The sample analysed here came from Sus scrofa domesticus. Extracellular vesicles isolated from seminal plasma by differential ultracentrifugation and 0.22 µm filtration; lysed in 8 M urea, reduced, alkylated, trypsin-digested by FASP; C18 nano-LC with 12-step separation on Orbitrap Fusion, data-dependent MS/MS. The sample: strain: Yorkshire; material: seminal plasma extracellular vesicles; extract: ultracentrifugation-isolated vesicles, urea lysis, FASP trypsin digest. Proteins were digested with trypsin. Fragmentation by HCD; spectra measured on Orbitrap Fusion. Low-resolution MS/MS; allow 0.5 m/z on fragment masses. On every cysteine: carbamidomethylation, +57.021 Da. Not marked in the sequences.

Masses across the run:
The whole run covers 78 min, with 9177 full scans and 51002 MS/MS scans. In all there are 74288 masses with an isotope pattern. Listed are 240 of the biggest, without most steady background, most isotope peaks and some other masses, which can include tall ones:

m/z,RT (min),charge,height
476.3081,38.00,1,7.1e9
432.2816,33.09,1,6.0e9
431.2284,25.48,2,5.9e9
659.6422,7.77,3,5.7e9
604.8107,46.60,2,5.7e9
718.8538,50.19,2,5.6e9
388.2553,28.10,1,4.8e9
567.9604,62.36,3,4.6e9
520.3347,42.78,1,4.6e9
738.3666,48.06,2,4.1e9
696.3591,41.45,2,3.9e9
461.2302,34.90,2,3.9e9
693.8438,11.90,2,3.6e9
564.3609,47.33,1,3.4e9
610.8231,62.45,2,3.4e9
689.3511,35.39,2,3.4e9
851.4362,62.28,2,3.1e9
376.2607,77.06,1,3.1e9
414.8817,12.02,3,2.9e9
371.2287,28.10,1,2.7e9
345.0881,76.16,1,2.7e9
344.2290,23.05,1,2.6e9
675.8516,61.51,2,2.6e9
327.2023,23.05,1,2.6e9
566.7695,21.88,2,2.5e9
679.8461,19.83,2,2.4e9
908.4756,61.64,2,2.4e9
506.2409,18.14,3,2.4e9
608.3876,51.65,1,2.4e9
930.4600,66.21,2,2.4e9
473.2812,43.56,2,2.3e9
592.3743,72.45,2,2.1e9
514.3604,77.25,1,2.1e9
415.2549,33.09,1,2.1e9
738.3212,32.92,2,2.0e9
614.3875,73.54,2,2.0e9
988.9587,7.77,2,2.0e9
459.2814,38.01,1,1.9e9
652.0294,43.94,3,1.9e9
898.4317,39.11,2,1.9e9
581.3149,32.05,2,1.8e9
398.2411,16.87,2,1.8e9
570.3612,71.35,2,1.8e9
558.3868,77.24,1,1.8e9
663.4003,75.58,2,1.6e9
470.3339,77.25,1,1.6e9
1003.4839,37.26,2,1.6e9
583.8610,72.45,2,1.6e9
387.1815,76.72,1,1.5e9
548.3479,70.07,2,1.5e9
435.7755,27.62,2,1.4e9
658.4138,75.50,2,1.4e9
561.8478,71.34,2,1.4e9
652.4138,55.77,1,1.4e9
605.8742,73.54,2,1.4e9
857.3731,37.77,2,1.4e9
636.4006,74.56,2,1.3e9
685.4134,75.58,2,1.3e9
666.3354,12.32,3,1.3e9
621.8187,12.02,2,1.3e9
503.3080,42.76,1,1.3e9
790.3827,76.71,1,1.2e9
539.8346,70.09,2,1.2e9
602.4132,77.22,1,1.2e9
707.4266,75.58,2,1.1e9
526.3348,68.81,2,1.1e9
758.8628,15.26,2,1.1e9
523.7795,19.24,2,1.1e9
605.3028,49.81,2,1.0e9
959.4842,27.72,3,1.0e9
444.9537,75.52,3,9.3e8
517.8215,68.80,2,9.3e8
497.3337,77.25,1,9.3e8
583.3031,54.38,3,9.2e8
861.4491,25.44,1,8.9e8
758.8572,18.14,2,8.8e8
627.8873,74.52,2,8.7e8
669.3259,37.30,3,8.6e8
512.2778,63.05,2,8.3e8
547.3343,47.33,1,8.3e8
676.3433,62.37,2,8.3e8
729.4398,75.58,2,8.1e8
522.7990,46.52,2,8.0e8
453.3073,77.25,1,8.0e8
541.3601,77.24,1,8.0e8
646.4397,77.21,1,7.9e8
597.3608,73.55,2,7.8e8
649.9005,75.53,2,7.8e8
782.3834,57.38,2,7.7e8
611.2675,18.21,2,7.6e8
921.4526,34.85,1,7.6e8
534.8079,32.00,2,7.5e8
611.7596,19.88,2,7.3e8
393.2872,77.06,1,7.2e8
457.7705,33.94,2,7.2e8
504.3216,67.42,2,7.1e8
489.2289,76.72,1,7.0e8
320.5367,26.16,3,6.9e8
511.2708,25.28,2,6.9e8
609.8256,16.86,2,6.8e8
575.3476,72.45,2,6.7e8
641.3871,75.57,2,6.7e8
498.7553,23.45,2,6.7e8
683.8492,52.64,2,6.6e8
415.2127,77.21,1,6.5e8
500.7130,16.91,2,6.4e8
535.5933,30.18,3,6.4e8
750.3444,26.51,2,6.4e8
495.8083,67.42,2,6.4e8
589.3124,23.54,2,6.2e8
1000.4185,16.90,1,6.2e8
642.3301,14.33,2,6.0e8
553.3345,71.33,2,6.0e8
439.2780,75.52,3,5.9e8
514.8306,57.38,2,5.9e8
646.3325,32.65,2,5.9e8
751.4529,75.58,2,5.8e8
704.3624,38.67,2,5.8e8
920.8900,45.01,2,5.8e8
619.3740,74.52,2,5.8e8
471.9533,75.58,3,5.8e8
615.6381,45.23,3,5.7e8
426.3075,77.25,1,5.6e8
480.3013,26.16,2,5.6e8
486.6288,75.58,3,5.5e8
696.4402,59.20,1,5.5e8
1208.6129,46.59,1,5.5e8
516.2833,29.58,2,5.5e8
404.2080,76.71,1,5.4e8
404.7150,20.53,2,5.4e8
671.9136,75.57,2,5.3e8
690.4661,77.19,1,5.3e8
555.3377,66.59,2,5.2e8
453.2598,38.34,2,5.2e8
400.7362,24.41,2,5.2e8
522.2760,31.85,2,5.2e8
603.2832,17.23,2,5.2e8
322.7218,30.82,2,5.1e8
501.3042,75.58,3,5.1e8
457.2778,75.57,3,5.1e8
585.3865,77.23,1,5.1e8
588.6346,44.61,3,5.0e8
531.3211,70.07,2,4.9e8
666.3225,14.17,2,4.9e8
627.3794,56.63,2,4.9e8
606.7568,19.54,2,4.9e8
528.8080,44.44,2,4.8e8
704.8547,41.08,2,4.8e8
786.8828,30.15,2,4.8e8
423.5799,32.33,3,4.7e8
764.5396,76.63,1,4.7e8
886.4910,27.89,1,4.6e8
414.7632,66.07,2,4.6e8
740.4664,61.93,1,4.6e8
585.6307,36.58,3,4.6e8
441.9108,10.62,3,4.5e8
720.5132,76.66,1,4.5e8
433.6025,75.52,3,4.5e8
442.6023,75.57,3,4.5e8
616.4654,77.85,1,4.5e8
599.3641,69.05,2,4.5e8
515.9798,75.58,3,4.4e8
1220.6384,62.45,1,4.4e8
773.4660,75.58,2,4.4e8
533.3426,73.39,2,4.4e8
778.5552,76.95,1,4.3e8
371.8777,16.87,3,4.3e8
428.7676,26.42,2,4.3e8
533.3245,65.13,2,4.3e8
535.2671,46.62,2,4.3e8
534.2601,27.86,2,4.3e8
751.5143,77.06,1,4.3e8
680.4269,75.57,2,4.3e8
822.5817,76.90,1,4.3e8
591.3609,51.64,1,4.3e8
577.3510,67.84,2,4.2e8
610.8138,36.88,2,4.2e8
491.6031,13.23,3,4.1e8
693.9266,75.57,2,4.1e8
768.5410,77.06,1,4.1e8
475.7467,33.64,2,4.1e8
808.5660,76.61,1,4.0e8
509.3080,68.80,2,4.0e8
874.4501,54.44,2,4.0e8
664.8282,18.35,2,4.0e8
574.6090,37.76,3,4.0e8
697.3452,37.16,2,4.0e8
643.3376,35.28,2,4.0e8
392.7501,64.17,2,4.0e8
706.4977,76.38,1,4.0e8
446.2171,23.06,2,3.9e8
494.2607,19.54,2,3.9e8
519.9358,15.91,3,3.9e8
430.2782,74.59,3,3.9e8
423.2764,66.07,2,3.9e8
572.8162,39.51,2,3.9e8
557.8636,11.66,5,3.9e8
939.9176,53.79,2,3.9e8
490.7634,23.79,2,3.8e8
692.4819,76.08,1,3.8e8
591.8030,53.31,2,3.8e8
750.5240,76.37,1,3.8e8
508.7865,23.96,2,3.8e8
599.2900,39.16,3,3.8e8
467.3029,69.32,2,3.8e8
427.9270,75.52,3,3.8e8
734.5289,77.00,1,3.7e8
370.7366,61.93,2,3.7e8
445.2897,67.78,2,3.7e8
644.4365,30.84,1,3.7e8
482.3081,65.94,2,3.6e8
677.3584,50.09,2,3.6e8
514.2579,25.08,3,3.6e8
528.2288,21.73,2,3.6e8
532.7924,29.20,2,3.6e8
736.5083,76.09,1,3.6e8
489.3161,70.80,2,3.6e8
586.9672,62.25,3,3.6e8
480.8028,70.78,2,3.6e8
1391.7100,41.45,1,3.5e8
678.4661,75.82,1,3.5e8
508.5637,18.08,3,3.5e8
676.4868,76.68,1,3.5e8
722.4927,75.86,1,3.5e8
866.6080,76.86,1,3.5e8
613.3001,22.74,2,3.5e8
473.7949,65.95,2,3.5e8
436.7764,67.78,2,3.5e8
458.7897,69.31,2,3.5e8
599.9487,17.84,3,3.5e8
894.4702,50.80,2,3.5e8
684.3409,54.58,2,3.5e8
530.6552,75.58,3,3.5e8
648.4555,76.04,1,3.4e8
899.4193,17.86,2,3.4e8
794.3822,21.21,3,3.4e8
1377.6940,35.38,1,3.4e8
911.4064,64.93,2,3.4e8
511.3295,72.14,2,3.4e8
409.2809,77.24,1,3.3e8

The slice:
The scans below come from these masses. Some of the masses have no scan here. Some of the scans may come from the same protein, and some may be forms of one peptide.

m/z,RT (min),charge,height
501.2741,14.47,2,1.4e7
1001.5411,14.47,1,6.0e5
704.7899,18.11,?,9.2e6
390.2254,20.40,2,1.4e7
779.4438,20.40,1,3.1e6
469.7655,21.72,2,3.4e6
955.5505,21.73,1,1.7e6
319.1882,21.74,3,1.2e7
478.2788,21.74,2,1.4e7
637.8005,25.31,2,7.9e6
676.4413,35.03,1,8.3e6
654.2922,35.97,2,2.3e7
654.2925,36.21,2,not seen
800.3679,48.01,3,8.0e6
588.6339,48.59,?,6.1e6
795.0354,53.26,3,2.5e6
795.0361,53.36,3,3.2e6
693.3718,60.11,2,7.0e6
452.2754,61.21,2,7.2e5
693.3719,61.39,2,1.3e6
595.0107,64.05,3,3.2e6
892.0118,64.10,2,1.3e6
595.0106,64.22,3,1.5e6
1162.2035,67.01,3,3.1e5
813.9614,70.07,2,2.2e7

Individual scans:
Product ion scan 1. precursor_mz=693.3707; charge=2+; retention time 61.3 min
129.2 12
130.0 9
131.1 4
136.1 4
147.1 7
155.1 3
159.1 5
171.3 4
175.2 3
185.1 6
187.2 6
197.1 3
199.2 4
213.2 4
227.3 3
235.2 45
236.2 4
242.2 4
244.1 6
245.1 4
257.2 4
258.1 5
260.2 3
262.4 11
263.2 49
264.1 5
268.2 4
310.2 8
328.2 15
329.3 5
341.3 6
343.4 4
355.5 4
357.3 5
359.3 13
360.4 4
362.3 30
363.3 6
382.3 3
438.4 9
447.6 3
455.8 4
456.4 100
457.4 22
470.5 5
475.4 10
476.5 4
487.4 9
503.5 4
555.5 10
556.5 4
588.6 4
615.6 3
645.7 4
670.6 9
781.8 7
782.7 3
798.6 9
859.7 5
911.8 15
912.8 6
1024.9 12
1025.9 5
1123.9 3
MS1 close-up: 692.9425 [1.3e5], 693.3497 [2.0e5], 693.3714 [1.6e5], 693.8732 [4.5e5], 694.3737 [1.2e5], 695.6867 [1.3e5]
Leading candidate: DFVLLQDVPPDK (near certain, 99%)
Ions assigned: 147.1 -> y(1) +K, 262.4 -> y(2) +D, 359.3 -> y(3) +P, 456.4 -> y(4) +P, 555.5 -> y(5) +V, 670.6 -> y(6) +D, 798.6 -> y(7) +Q, 911.8 -> y(8) +L, 1024.9 -> y(9) +L, 1123.9 -> y(10) +V, 263.2 -> b(2) +DF, 362.3 -> b(3) +V, 475.4 -> b(4) +L, 588.6 -> b(5) +L, 129.2 -> y(1)-H2O, 341.3 -> y(3)-H2O, 438.4 -> y(4)-H2O, 235.2 -> a(2), 360.4 -> y(3) isotope, 363.3 -> b(3) isotope, 476.5 -> b(4) isotope, 556.5 -> y(5) isotope, 912.8 -> y(8) isotope, 1025.9 -> y(9) isotope

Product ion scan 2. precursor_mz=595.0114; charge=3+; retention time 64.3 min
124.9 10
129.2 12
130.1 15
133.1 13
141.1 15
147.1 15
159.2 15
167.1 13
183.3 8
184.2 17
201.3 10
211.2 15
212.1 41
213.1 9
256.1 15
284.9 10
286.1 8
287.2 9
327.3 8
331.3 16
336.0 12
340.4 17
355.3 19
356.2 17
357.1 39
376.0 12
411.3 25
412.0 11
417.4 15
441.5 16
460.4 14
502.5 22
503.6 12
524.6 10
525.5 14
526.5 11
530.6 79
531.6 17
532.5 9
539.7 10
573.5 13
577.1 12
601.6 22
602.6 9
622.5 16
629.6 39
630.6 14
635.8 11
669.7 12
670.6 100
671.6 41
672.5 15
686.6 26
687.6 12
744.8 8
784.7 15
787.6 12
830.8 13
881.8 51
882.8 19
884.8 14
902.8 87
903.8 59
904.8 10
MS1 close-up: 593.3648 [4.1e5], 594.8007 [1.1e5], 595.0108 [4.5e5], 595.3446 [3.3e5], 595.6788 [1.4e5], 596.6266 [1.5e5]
Leading candidate: RLFLVGTDPNPLEALK (near certain, 99%)
Ions assigned: 331.3 -> y(3) +ALK, 460.4 -> y(4) +E, 573.5 -> y(5) +L, 670.6 -> y(6) +P, 336.0 -> y(6)++, 784.7 -> y(7) +N, 881.8 -> y(8) +P, 441.5 -> y(8)++, 417.4 -> b(3) +RLF, 530.6 -> b(4) +L, 629.6 -> b(5) +V, 686.6 -> b(6) +G, 787.6 -> b(7) +T, 902.8 -> b(8) +D, 502.5 -> a(4), 601.6 -> a(5), 531.6 -> b(4) isotope, 630.6 -> b(5) isotope, 671.6 -> y(6) isotope, 687.6 -> b(6) isotope, 882.8 -> y(8) isotope, 903.8 -> b(8) isotope

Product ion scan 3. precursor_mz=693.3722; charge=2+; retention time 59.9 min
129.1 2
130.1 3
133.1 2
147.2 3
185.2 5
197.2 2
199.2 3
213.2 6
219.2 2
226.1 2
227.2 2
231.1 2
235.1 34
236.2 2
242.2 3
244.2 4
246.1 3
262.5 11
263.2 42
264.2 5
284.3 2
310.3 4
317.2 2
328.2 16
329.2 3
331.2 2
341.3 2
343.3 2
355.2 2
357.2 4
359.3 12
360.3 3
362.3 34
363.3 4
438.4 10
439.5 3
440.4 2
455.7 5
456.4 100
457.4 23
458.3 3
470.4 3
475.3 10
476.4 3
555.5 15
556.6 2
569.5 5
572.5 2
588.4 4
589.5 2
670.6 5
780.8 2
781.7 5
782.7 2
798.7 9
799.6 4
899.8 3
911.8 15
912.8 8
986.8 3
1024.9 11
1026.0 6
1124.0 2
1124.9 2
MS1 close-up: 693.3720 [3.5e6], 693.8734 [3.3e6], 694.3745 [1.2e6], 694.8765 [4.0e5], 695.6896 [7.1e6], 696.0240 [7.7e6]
The same precursor as scan 1. The peaks in common include that scan's y(3), y(4), y(5), y(6), y(7), y(8), y(9) and y(10).
Leading candidate: DFVLLQDVPPDK (near certain, 99%)
Ions assigned: 147.2 -> y(1) +K, 262.5 -> y(2) +D, 359.3 -> y(3) +P, 456.4 -> y(4) +P, 555.5 -> y(5) +V, 670.6 -> y(6) +D, 798.7 -> y(7) +Q, 911.8 -> y(8) +L, 1024.9 -> y(9) +L, 1124.0 -> y(10) +V, 263.2 -> b(2) +DF, 362.3 -> b(3) +V, 475.3 -> b(4) +L, 588.4 -> b(5) +L, 438.4 -> y(4)-H2O, 235.1 -> a(2), 360.3 -> y(3) isotope, 363.3 -> b(3) isotope, 476.4 -> b(4) isotope, 556.6 -> y(5) isotope, 589.5 -> b(5) isotope, 799.6 -> y(7) isotope, 912.8 -> y(8) isotope, 1026.0 -> y(9) isotope

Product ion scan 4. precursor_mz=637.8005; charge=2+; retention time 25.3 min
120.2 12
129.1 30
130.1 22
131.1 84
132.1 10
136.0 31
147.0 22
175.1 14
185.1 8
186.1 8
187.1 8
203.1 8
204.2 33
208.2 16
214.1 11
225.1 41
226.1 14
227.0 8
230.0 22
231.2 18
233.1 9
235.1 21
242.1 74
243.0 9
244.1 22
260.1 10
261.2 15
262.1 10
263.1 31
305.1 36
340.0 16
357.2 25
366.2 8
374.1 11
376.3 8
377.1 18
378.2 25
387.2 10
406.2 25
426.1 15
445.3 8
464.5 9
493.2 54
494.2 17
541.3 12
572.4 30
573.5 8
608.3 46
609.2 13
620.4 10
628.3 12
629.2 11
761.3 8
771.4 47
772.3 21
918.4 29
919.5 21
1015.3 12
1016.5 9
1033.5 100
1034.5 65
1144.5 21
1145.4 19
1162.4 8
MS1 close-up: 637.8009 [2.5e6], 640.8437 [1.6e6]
Leading candidate: LQDFYDSTTGK (near certain, 99%)
Ions assigned: 147.0 -> y(1) +K, 204.2 -> y(2) +G, 305.1 -> y(3) +T, 406.2 -> y(4) +T, 493.2 -> y(5) +S, 608.3 -> y(6) +D, 771.4 -> y(7) +Y, 918.4 -> y(8) +F, 1033.5 -> y(9) +D, 242.1 -> b(2) +LQ, 357.2 -> b(3) +D, 129.1 -> y(1)-H2O, 1144.5 -> y(10)-NH3, 225.1 -> b(2)-NH3, 214.1 -> a(2), 120.2 -> imm. F, 136.0 -> imm. Y, 494.2 -> y(5) isotope, 609.2 -> y(6) isotope, 772.3 -> y(7) isotope, 919.5 -> y(8) isotope, 1034.5 -> y(9) isotope, 1145.4 -> y(10)-NH3 isotope

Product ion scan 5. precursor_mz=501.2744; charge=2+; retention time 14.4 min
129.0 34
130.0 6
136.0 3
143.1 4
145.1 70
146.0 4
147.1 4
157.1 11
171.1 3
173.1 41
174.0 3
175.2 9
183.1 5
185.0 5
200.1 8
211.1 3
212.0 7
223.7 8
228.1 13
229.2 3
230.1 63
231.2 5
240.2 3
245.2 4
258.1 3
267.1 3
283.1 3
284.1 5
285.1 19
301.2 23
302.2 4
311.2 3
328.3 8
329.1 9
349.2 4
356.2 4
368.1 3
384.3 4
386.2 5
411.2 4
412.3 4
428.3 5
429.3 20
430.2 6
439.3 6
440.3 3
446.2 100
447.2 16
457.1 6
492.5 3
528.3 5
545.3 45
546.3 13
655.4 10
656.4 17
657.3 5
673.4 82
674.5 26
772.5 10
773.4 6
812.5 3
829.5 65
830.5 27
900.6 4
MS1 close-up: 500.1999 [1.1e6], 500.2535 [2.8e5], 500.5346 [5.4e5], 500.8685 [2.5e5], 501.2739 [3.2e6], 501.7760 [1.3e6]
Leading candidate: TAGVQVPSSR (near certain, 99%)
Ions assigned: 175.2 -> y(1) +R, 349.2 -> y(3) +SS, 446.2 -> y(4) +P, 545.3 -> y(5) +V, 673.4 -> y(6) +Q, 772.5 -> y(7) +V, 829.5 -> y(8) +G, 900.6 -> y(9) +A, 173.1 -> b(2) +TA, 230.1 -> b(3) +G, 329.1 -> b(4) +V, 157.1 -> y(1)-H2O, 245.2 -> y(2)-NH3, 428.3 -> y(4)-H2O, 655.4 -> y(6)-H2O, 656.4 -> y(6)-NH3, 328.3 -> y(6)-H2O++, 812.5 -> y(8)-NH3, 212.0 -> b(3)-H2O, 311.2 -> b(4)-H2O, 439.3 -> b(5)-H2O, 145.1 -> a(2), 301.2 -> a(4), 429.3 -> y(4)-NH3 or a(5), 447.2 -> y(4) isotope, 546.3 -> y(5) isotope, 657.3 -> y(6)-NH3 isotope, 674.5 -> y(6) isotope, 773.4 -> y(7) isotope, 830.5 -> y(8) isotope

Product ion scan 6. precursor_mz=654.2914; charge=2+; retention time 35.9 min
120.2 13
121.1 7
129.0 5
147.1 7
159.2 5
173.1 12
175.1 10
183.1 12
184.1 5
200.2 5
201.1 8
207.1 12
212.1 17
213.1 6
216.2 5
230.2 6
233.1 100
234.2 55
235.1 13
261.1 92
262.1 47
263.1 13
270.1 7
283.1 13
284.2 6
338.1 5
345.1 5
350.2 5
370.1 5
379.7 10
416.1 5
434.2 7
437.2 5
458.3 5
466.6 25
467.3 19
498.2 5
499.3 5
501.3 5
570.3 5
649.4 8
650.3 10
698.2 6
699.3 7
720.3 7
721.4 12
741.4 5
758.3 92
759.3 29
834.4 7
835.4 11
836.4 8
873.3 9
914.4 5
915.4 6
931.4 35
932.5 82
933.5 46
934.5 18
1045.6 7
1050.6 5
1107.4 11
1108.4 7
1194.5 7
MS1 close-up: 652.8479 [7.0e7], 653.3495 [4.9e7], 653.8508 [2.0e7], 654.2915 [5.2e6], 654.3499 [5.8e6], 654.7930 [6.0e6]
Leading candidate: LSSFDPCYYR (near certain, 99%)
Ions assigned: 175.1 -> y(1) +R, 338.1 -> y(2) +Y, 501.3 -> y(3) +Y, 758.3 -> y(5) +PC, 379.7 -> y(5)++, 873.3 -> y(6) +D, 437.2 -> y(6)++, 1107.4 -> y(8) +SF, 1194.5 -> y(9) +S, 201.1 -> b(2) +LS, 741.4 -> y(5)-NH3, 183.1 -> b(2)-H2O, 270.1 -> b(3)-H2O, 173.1 -> a(2), 120.2 -> imm. F, 759.3 -> y(5) isotope, 1108.4 -> y(8) isotope

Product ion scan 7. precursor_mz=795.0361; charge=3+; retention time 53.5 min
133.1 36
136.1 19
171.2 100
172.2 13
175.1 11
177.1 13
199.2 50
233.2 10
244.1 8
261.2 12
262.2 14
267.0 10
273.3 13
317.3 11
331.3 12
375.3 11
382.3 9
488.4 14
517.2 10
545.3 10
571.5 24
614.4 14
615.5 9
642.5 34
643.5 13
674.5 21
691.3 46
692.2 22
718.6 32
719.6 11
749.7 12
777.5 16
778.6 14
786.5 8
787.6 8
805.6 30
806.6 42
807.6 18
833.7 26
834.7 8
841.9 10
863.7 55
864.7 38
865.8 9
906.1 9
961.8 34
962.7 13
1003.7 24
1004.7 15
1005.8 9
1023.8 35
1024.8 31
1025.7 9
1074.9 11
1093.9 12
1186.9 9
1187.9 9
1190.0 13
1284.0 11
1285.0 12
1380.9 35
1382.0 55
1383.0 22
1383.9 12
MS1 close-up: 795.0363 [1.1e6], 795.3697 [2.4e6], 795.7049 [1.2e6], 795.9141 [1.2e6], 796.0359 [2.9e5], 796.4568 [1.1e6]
Leading candidate: VVMEDEHYPPYCGGGGFLLSR (near certain, 99%)
Ions assigned: 262.2 -> y(2) +SR, 488.4 -> y(4) +LL, 749.7 -> y(7) +GGF, 806.6 -> y(8) +G, 863.7 -> y(9) +G, 1023.8 -> y(10) +C, 642.5 -> y(12)++ +PY, 1380.9 -> y(13) +P, 691.3 -> y(13)++, 1003.7 -> b(8), 375.3 -> y(3) or y(7)++, 807.6 -> y(8) isotope, 864.7 -> y(9) isotope, 1004.7 -> b(8) isotope

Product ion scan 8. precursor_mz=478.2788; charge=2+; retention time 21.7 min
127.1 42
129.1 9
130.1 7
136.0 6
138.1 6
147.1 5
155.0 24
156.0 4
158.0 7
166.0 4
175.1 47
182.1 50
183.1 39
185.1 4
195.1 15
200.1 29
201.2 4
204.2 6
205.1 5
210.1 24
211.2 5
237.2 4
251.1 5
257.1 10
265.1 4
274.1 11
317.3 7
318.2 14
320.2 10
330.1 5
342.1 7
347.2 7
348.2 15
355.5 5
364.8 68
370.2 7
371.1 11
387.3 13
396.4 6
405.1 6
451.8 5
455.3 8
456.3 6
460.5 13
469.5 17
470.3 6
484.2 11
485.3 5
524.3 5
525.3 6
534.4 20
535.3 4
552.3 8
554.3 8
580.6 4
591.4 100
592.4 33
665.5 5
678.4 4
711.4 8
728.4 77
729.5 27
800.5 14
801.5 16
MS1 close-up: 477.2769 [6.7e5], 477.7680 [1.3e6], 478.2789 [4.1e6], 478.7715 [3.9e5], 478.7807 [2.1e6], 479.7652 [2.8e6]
Leading candidate: QVHGFLVR (near certain, 99%)
Ions assigned: 175.1 -> y(1) +R, 274.1 -> y(2) +V, 387.3 -> y(3) +L, 534.4 -> y(4) +F, 591.4 -> y(5) +G, 728.4 -> y(6) +H, 364.8 -> y(6)++, 158.0 -> y(1)-NH3, 257.1 -> y(2)-NH3, 370.2 -> y(3)-NH3, 711.4 -> y(6)-NH3, 210.1 -> b(2)-H2O, 347.2 -> b(3)-H2O, 348.2 -> b(3)-NH3, 405.1 -> b(4)-NH3, 552.3 -> b(5)-NH3, 200.1 -> a(2), 469.5 -> prec-H2O++, 535.3 -> y(4) isotope, 592.4 -> y(5) isotope, 729.5 -> y(6) isotope

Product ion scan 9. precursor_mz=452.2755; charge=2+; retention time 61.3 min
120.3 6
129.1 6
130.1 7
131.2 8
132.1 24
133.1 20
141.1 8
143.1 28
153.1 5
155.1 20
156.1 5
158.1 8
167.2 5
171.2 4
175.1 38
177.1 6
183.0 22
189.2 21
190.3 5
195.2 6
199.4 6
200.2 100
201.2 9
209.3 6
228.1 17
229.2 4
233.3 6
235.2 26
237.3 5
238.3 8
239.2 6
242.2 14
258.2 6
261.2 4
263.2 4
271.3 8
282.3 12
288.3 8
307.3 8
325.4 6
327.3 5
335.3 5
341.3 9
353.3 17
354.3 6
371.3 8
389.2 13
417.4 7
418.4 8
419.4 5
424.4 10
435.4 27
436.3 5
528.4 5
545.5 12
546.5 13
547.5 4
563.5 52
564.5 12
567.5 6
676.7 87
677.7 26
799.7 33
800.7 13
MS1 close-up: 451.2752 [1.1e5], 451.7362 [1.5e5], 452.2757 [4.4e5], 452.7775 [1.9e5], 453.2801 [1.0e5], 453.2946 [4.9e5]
Leading candidate: NLLQFLR (near certain, 98%)
Ions assigned: 175.1 -> y(1) +R, 288.3 -> y(2) +L, 435.4 -> y(3) +F, 563.5 -> y(4) +Q, 282.3 -> y(4)++, 676.7 -> y(5) +L, 228.1 -> b(2) +NL, 341.3 -> b(3) +L, 158.1 -> y(1)-NH3, 271.3 -> y(2)-NH3, 417.4 -> y(3)-H2O, 418.4 -> y(3)-NH3, 200.2 -> a(2), 120.3 -> imm. F, 436.3 -> y(3) isotope, 564.5 -> y(4) isotope, 677.7 -> y(5) isotope

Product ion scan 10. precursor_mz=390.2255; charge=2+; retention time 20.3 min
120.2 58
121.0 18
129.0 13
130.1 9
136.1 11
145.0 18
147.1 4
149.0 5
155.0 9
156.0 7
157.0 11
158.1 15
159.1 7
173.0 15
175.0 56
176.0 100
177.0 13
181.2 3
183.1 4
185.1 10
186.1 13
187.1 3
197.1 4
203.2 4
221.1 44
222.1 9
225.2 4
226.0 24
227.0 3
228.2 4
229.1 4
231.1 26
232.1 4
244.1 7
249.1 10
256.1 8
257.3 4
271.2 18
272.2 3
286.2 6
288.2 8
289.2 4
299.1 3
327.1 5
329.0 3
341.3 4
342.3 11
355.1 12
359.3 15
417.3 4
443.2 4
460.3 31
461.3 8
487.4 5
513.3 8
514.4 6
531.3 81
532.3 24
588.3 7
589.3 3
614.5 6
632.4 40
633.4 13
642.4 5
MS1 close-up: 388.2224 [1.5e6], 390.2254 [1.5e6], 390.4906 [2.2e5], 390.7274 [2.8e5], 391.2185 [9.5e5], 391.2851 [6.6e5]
Leading candidate: FTATALR (near certain, 99%)
Ions assigned: 175.0 -> y(1) +R, 288.2 -> y(2) +L, 359.3 -> y(3) +A, 460.3 -> y(4) +T, 531.3 -> y(5) +A, 632.4 -> y(6) +T, 249.1 -> b(2) +FT, 157.0 -> y(1)-H2O, 158.1 -> y(1)-NH3, 271.2 -> y(2)-NH3, 341.3 -> y(3)-H2O, 513.3 -> y(5)-H2O, 231.1 -> b(2)-H2O, 221.1 -> a(2), 461.3 -> y(4) isotope, 532.3 -> y(5) isotope, 633.4 -> y(6) isotope

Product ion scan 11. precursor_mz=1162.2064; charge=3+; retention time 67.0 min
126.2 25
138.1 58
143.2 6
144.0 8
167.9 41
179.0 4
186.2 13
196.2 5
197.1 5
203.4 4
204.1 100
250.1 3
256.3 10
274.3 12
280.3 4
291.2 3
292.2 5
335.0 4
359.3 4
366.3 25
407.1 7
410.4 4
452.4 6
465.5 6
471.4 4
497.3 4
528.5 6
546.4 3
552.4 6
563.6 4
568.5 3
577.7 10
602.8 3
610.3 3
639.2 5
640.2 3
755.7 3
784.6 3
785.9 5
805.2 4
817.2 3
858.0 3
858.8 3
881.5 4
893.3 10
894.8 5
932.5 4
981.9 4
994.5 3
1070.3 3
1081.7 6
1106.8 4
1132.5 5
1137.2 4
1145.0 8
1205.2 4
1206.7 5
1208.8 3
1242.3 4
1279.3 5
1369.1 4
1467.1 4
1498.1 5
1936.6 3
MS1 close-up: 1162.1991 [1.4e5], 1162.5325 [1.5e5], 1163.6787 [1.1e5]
Leading candidate: none found

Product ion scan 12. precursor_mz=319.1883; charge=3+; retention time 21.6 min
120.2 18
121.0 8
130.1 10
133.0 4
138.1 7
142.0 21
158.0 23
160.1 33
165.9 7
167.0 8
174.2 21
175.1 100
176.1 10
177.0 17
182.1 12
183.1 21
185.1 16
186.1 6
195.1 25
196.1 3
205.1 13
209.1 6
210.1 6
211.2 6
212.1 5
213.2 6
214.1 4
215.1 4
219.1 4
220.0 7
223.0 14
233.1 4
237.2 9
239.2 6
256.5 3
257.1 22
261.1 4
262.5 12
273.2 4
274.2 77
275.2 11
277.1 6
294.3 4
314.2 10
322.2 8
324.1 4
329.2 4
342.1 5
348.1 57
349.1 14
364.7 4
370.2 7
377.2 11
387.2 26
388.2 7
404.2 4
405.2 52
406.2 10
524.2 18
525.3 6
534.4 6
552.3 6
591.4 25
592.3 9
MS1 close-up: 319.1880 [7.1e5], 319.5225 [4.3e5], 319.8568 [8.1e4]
Same neutral mass as scan 8, at another charge and at about the same time. Recurring here: scan 8's y(1), y(2), y(3), y(4) and y(5).
Leading candidate: QVHGFLVR (near certain, 99%)
Ions assigned: 175.1 -> y(1) +R, 274.2 -> y(2) +V, 387.2 -> y(3) +L, 534.4 -> y(4) +F, 591.4 -> y(5) +G, 183.1 -> b(3)++ +QVH, 257.1 -> y(2)-NH3, 348.1 -> b(3)-NH3, 120.2 -> imm. F, 388.2 -> y(3) isotope, 592.3 -> y(5) isotope

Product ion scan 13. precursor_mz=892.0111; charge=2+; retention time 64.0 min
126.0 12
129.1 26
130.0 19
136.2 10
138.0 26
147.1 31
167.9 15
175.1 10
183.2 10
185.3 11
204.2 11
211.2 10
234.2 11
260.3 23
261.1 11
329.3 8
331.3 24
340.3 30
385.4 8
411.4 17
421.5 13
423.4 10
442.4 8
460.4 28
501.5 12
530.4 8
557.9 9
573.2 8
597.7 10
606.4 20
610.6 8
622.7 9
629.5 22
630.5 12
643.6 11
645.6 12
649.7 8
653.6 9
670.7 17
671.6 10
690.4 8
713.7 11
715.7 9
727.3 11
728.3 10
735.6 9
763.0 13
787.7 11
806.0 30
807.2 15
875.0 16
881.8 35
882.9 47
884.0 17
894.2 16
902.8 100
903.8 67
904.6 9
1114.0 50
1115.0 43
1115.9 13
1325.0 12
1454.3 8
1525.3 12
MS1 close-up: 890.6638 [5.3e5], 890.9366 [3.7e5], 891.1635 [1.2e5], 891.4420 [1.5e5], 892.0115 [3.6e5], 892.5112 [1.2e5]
The same neutral mass as scan 2, in a different charge state and at about the same time. Shared peaks include that scan's b(5), b(7), b(8), y(3), y(4), y(5), y(6) and y(8).
Leading candidate: RLFLVGTDPNPLEALK (near certain, 99%)
Ions assigned: 147.1 -> y(1) +K, 260.3 -> y(2) +L, 331.3 -> y(3) +A, 460.4 -> y(4) +E, 573.2 -> y(5) +L, 670.7 -> y(6) +P, 881.8 -> y(8) +PN, 530.4 -> b(4), 629.5 -> b(5) +V, 787.7 -> b(7) +GT, 902.8 -> b(8) +D, 1114.0 -> b(10) +PN, 727.3 -> b(13)++ +PLE, 442.4 -> y(4)-H2O, 129.1 -> a(1) or y(1)-H2O, 653.6 -> y(6)-NH3 or b(12)-H2O++, 882.9 -> prec-H2O++, 671.6 -> y(6) isotope, 903.8 -> b(8) isotope, 1115.0 -> b(10) isotope

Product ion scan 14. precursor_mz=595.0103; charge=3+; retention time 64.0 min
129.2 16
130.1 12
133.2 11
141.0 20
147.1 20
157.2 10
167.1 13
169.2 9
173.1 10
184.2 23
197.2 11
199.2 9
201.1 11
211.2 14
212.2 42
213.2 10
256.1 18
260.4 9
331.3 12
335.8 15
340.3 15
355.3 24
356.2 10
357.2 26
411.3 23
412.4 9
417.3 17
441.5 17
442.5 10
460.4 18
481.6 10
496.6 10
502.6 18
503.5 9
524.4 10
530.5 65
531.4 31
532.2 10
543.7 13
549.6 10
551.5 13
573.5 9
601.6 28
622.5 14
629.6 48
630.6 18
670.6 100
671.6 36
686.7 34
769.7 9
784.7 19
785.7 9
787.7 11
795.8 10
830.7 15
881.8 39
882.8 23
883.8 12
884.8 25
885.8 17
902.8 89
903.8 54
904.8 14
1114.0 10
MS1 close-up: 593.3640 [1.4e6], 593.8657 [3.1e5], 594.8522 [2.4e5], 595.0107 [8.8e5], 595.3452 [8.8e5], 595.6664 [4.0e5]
The same neutral mass as scan 13, in a different charge state and at about the same time. The peaks in common include that scan's b(7), b(8), y(2), y(3), y(4), y(5), y(6) and y(8).
Leading candidate: RLFLVGTDPNPLEALK (near certain, 99%)
Ions assigned: 260.4 -> y(2) +LK, 331.3 -> y(3) +A, 460.4 -> y(4) +E, 573.5 -> y(5) +L, 670.6 -> y(6) +P, 784.7 -> y(7) +N, 881.8 -> y(8) +P, 441.5 -> y(8)++, 549.6 -> y(10)++ +TD, 417.3 -> b(3) +RLF, 530.5 -> b(4) +L, 629.6 -> b(5) +V, 686.7 -> b(6) +G, 787.7 -> b(7) +T, 902.8 -> b(8) +D, 769.7 -> b(7)-H2O, 129.2 -> a(1) or y(1)-H2O, 630.6 -> b(5) isotope, 671.6 -> y(6) isotope, 785.7 -> y(7) isotope, 882.8 -> y(8) isotope, 903.8 -> b(8) isotope

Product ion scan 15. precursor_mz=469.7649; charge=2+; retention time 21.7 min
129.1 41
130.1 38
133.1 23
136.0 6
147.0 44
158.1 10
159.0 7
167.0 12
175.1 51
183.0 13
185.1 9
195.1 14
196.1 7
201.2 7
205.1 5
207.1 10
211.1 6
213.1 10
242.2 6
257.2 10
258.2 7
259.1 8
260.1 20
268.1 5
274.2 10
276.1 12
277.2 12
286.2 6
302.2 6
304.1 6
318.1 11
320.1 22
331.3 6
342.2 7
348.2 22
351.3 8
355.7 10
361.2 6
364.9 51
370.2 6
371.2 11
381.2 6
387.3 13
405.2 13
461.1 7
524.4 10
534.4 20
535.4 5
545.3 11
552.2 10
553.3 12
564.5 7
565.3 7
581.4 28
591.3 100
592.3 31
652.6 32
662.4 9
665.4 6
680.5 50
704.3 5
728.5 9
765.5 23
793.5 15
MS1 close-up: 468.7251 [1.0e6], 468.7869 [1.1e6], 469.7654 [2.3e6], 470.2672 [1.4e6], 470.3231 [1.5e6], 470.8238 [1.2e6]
Against scan 8, the neutral mass is about 17.03 Da lighter. Shared peaks include that scan's y(1), y(2), y(3), y(4), y(5), y(6) and y(6)++.
Leading candidate: (pyro)-QVHGFLVR (near certain, 99%)
Ions assigned: 175.1 -> y(1) +R, 274.2 -> y(2) +V, 387.3 -> y(3) +L, 534.4 -> y(4) +F, 591.3 -> y(5) +G, 728.5 -> y(6) +H, 364.9 -> y(6)++, 211.1 -> b(2) +(pyro)-QV, 348.2 -> b(3) +H, 405.2 -> b(4) +G, 552.2 -> b(5) +F, 665.4 -> b(6) +L, 158.1 -> y(1)-NH3, 257.2 -> y(2)-NH3, 370.2 -> y(3)-NH3, 183.0 -> a(2), 320.1 -> a(3), 535.4 -> y(4) isotope, 592.3 -> y(5) isotope

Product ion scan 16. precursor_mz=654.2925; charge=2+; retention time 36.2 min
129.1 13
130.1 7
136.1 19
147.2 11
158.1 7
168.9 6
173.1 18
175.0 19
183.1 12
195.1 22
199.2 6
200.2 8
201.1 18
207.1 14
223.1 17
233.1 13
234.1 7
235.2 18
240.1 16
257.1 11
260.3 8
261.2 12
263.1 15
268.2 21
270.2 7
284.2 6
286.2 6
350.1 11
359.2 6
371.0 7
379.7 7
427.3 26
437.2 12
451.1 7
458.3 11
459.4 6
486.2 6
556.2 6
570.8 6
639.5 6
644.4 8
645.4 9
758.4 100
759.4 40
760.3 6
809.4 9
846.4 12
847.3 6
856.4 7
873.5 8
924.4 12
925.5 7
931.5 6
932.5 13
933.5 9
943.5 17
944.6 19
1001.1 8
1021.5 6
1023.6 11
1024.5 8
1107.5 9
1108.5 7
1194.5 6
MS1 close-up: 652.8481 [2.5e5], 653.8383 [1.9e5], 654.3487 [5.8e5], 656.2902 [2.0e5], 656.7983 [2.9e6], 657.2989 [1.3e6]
Same precursor as scan 6 and at about the same time. The peaks in common include that scan's b(2), y(1), y(5), y(5)++, y(6), y(6)++, y(8) and y(9).
Leading candidate: LSSFDPCYYR (near certain, 99%)
Ions assigned: 175.0 -> y(1) +R, 758.4 -> y(5), 379.7 -> y(5)++, 873.5 -> y(6) +D, 437.2 -> y(6)++, 1107.5 -> y(8) +SF, 1194.5 -> y(9) +S, 201.1 -> b(2) +LS, 158.1 -> y(1)-NH3, 644.4 -> y(4)-NH3, 856.4 -> y(6)-NH3, 183.1 -> b(2)-H2O, 270.2 -> b(3)-H2O, 173.1 -> a(2), 260.3 -> a(3), 645.4 -> prec-H2O++, 136.1 -> imm. Y, 759.4 -> y(5) isotope, 1108.5 -> y(8) isotope

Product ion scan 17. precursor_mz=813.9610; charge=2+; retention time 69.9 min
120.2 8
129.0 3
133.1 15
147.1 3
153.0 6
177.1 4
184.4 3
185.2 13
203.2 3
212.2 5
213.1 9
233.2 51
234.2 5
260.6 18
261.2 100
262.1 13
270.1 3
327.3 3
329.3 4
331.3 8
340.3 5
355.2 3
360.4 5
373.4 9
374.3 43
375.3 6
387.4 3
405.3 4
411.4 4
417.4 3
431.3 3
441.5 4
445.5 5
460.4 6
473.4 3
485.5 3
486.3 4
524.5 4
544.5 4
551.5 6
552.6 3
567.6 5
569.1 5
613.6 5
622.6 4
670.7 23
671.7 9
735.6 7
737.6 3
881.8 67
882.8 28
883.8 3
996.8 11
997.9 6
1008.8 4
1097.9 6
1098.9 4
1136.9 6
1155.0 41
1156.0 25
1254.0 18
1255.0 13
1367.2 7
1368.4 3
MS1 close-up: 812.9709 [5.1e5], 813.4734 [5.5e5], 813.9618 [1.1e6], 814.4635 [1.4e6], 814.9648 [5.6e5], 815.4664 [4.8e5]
Against scan 13, the neutral mass is about 156.10 Da lighter. Recurring here: scan 13's y(2), y(3), y(4), y(6) and y(8). Moved by the same mass: scan 13's b(4) to 374.3 (b(3) here), b(5) to 473.4 (b(4) here).
Leading candidate: LFLVGTDPNPLEALK (near certain, 99%)
Ions assigned: 260.6 -> y(2) +LK, 331.3 -> y(3) +A, 460.4 -> y(4) +E, 670.7 -> y(6) +PL, 881.8 -> y(8) +PN, 441.5 -> y(8)++, 996.8 -> y(9) +D, 1097.9 -> y(10) +T, 1155.0 -> y(11) +G, 1254.0 -> y(12) +V, 261.2 -> b(2) +LF, 374.3 -> b(3) +L, 473.4 -> b(4) +V, 1136.9 -> y(11)-H2O, 613.6 -> b(6)-H2O, 233.2 -> a(2), 445.5 -> a(4), 120.2 -> imm. F, 375.3 -> b(3) isotope, 671.7 -> y(6) isotope, 882.8 -> y(8) isotope, 997.9 -> y(9) isotope, 1098.9 -> y(10) isotope, 1156.0 -> y(11) isotope, 1255.0 -> y(12) isotope

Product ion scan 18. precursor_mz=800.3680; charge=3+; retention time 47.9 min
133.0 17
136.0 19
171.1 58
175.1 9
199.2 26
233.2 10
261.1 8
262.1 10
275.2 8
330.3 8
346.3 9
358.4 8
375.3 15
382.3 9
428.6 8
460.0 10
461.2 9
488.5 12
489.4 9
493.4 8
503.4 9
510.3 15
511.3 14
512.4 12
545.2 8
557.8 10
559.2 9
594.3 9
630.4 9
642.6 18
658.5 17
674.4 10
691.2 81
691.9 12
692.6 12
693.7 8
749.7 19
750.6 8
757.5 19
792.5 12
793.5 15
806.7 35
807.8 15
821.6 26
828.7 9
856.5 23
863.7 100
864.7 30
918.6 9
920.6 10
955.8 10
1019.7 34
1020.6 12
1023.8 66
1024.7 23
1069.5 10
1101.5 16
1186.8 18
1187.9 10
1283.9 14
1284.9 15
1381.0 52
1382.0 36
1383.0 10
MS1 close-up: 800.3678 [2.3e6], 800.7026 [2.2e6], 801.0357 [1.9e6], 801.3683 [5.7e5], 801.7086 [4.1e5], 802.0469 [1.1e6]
Compared with scan 7, this peptide measures about 16.00 Da heavier. Shared peaks include that scan's y(4), y(7), y(8), y(9), y(10), y(13) and y(13)++. Shifted by that mass: scan 7's b(8) to 1019.7.
Leading candidate: VVM(ox)EDEHYPPYCGGGGFLLSR (near certain, 99%)
Ions assigned: 488.5 -> y(4), 692.6 -> y(6) +GF, 749.7 -> y(7) +G, 806.7 -> y(8) +G, 863.7 -> y(9) +G, 1023.8 -> y(10) +C, 1186.8 -> y(11) +Y, 1283.9 -> y(12) +P, 1381.0 -> y(13) +P, 691.2 -> y(13)++, 1101.5 -> y(19)++, 346.3 -> b(3) +VVM(ox), 856.5 -> b(7), 1019.7 -> b(8) +Y, 510.3 -> b(8)++, 559.2 -> b(9)++ +P, 503.4 -> y(10)-H2O++, 642.6 -> y(12)++ or y(17)+++, 750.6 -> y(7) isotope, 807.8 -> y(8) isotope, 864.7 -> y(9) isotope, 1020.6 -> b(8) isotope, 1024.7 -> y(10) isotope, 1187.9 -> y(11) isotope, 1382.0 -> y(13) isotope

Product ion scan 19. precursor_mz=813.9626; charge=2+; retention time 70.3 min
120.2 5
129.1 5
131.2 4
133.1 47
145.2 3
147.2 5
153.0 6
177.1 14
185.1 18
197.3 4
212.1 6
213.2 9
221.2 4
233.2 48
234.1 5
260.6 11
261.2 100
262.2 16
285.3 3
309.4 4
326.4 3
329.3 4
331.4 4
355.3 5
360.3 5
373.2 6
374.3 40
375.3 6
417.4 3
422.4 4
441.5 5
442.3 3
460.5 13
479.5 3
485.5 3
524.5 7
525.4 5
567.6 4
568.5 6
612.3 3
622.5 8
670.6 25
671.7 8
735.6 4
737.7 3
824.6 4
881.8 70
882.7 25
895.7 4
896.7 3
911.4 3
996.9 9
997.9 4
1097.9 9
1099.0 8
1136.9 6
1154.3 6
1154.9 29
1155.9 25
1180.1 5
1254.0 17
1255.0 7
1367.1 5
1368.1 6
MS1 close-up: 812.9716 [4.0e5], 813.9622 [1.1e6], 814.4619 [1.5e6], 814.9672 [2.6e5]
Same precursor as scan 17 and at about the same time. The peaks in common include that scan's y(4), y(6), y(8), y(8)++, y(9), y(10), y(11) and y(12).
Leading candidate: LFLVGTDPNPLEALK (near certain, 99%)
Ions assigned: 147.2 -> y(1) +K, 260.6 -> y(2) +L, 331.4 -> y(3) +A, 460.5 -> y(4) +E, 670.6 -> y(6) +PL, 881.8 -> y(8) +PN, 441.5 -> y(8)++, 996.9 -> y(9) +D, 1097.9 -> y(10) +T, 1154.9 -> y(11) +G, 1254.0 -> y(12) +V, 1367.1 -> y(13) +L, 261.2 -> b(2) +LF, 374.3 -> b(3) +L, 1368.1 -> b(13), 1136.9 -> y(11)-H2O, 233.2 -> a(2), 120.2 -> imm. F, 375.3 -> b(3) isotope, 671.7 -> y(6) isotope, 882.7 -> y(8) isotope, 997.9 -> y(9) isotope, 1099.0 -> y(10) isotope, 1155.9 -> y(11) isotope, 1255.0 -> y(12) isotope

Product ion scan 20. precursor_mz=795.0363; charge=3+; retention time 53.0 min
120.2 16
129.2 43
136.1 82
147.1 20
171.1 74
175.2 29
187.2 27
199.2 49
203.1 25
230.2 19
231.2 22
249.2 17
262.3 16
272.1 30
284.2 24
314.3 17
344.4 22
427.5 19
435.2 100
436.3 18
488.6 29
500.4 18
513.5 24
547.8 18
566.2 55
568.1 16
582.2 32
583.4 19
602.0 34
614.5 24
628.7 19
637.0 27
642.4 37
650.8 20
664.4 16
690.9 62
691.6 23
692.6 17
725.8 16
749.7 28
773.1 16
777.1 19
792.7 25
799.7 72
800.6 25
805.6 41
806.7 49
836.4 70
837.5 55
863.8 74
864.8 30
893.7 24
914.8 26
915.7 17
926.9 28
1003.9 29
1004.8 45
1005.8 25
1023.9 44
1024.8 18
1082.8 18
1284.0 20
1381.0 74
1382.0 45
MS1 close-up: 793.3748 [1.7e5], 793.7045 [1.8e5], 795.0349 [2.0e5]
Same precursor as scan 7 and at about the same time. Recurring here: that scan's y(4), y(7), y(8), y(9), y(10), y(12)++, y(13) and y(13)++.
Leading candidate: VVMEDEHYPPYCGGGGFLLSR (near certain, 99%)
Ions assigned: 175.2 -> y(1) +R, 262.3 -> y(2) +S, 488.6 -> y(4) +LL, 749.7 -> y(7) +GGF, 806.7 -> y(8) +G, 863.8 -> y(9) +G, 1023.9 -> y(10) +C, 1284.0 -> y(12) +PY, 642.4 -> y(12)++, 1381.0 -> y(13) +P, 690.9 -> y(13)++, 1003.9 -> b(8), 1082.8 -> b(9)-H2O, 120.2 -> imm. F, 136.1 -> imm. Y, 864.8 -> y(9) isotope, 1024.8 -> y(10) isotope, 1382.0 -> y(13) isotope

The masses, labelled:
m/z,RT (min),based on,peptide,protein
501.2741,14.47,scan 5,TAGVQVPSSR,B3GNT3
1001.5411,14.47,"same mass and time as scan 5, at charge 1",TAGVQVPSSR,B3GNT3
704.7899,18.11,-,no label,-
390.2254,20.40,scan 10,FTATALR,B3GNT3
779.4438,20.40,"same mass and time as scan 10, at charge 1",FTATALR,B3GNT3
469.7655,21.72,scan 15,(pyro)-QVHGFLVR,B3GNT3
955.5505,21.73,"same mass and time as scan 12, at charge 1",QVHGFLVR,B3GNT3
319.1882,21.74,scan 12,QVHGFLVR,B3GNT3
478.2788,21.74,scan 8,QVHGFLVR,B3GNT3
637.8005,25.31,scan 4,LQDFYDSTTGK,5'-deoxynucleotidase HDDC2 (A0A4X1TR79)
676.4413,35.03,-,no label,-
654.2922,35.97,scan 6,LSSFDPCYYR,B3GNT3
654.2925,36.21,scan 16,LSSFDPCYYR,B3GNT3
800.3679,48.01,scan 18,VVM(ox)EDEHYPPYCGGGGFLLSR,B3GNT3
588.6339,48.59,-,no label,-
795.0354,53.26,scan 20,VVMEDEHYPPYCGGGGFLLSR,B3GNT3
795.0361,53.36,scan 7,VVMEDEHYPPYCGGGGFLLSR,B3GNT3
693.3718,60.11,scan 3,DFVLLQDVPPDK,B3GNT3
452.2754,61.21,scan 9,NLLQFLR,5'-deoxynucleotidase HDDC2 (A0A4X1TR79)
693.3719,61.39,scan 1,DFVLLQDVPPDK,B3GNT3
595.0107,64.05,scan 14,RLFLVGTDPNPLEALK,B3GNT3
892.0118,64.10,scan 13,RLFLVGTDPNPLEALK,B3GNT3
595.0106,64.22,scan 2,RLFLVGTDPNPLEALK,B3GNT3
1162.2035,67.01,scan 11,no label,-
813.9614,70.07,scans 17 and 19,LFLVGTDPNPLEALK,B3GNT3

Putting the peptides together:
- Scans 1, 2, 3, 5, 6, 7, 8, 10, 12, 13, 14, 15, 16, 17, 18, 19 and 20: 8 peptides of Hexosyltransferase (B3GNT3, A0A8D0USZ1). These scans cover residues 93-104, 137-160, 259-286 and 321-340 of its 374 residues.
- Scans 4 and 9: 2 peptides of 5'-deoxynucleotidase HDDC2 (A0A4X1TR79). These scans cover residues 17-23 and 165-175 of its 235 residues.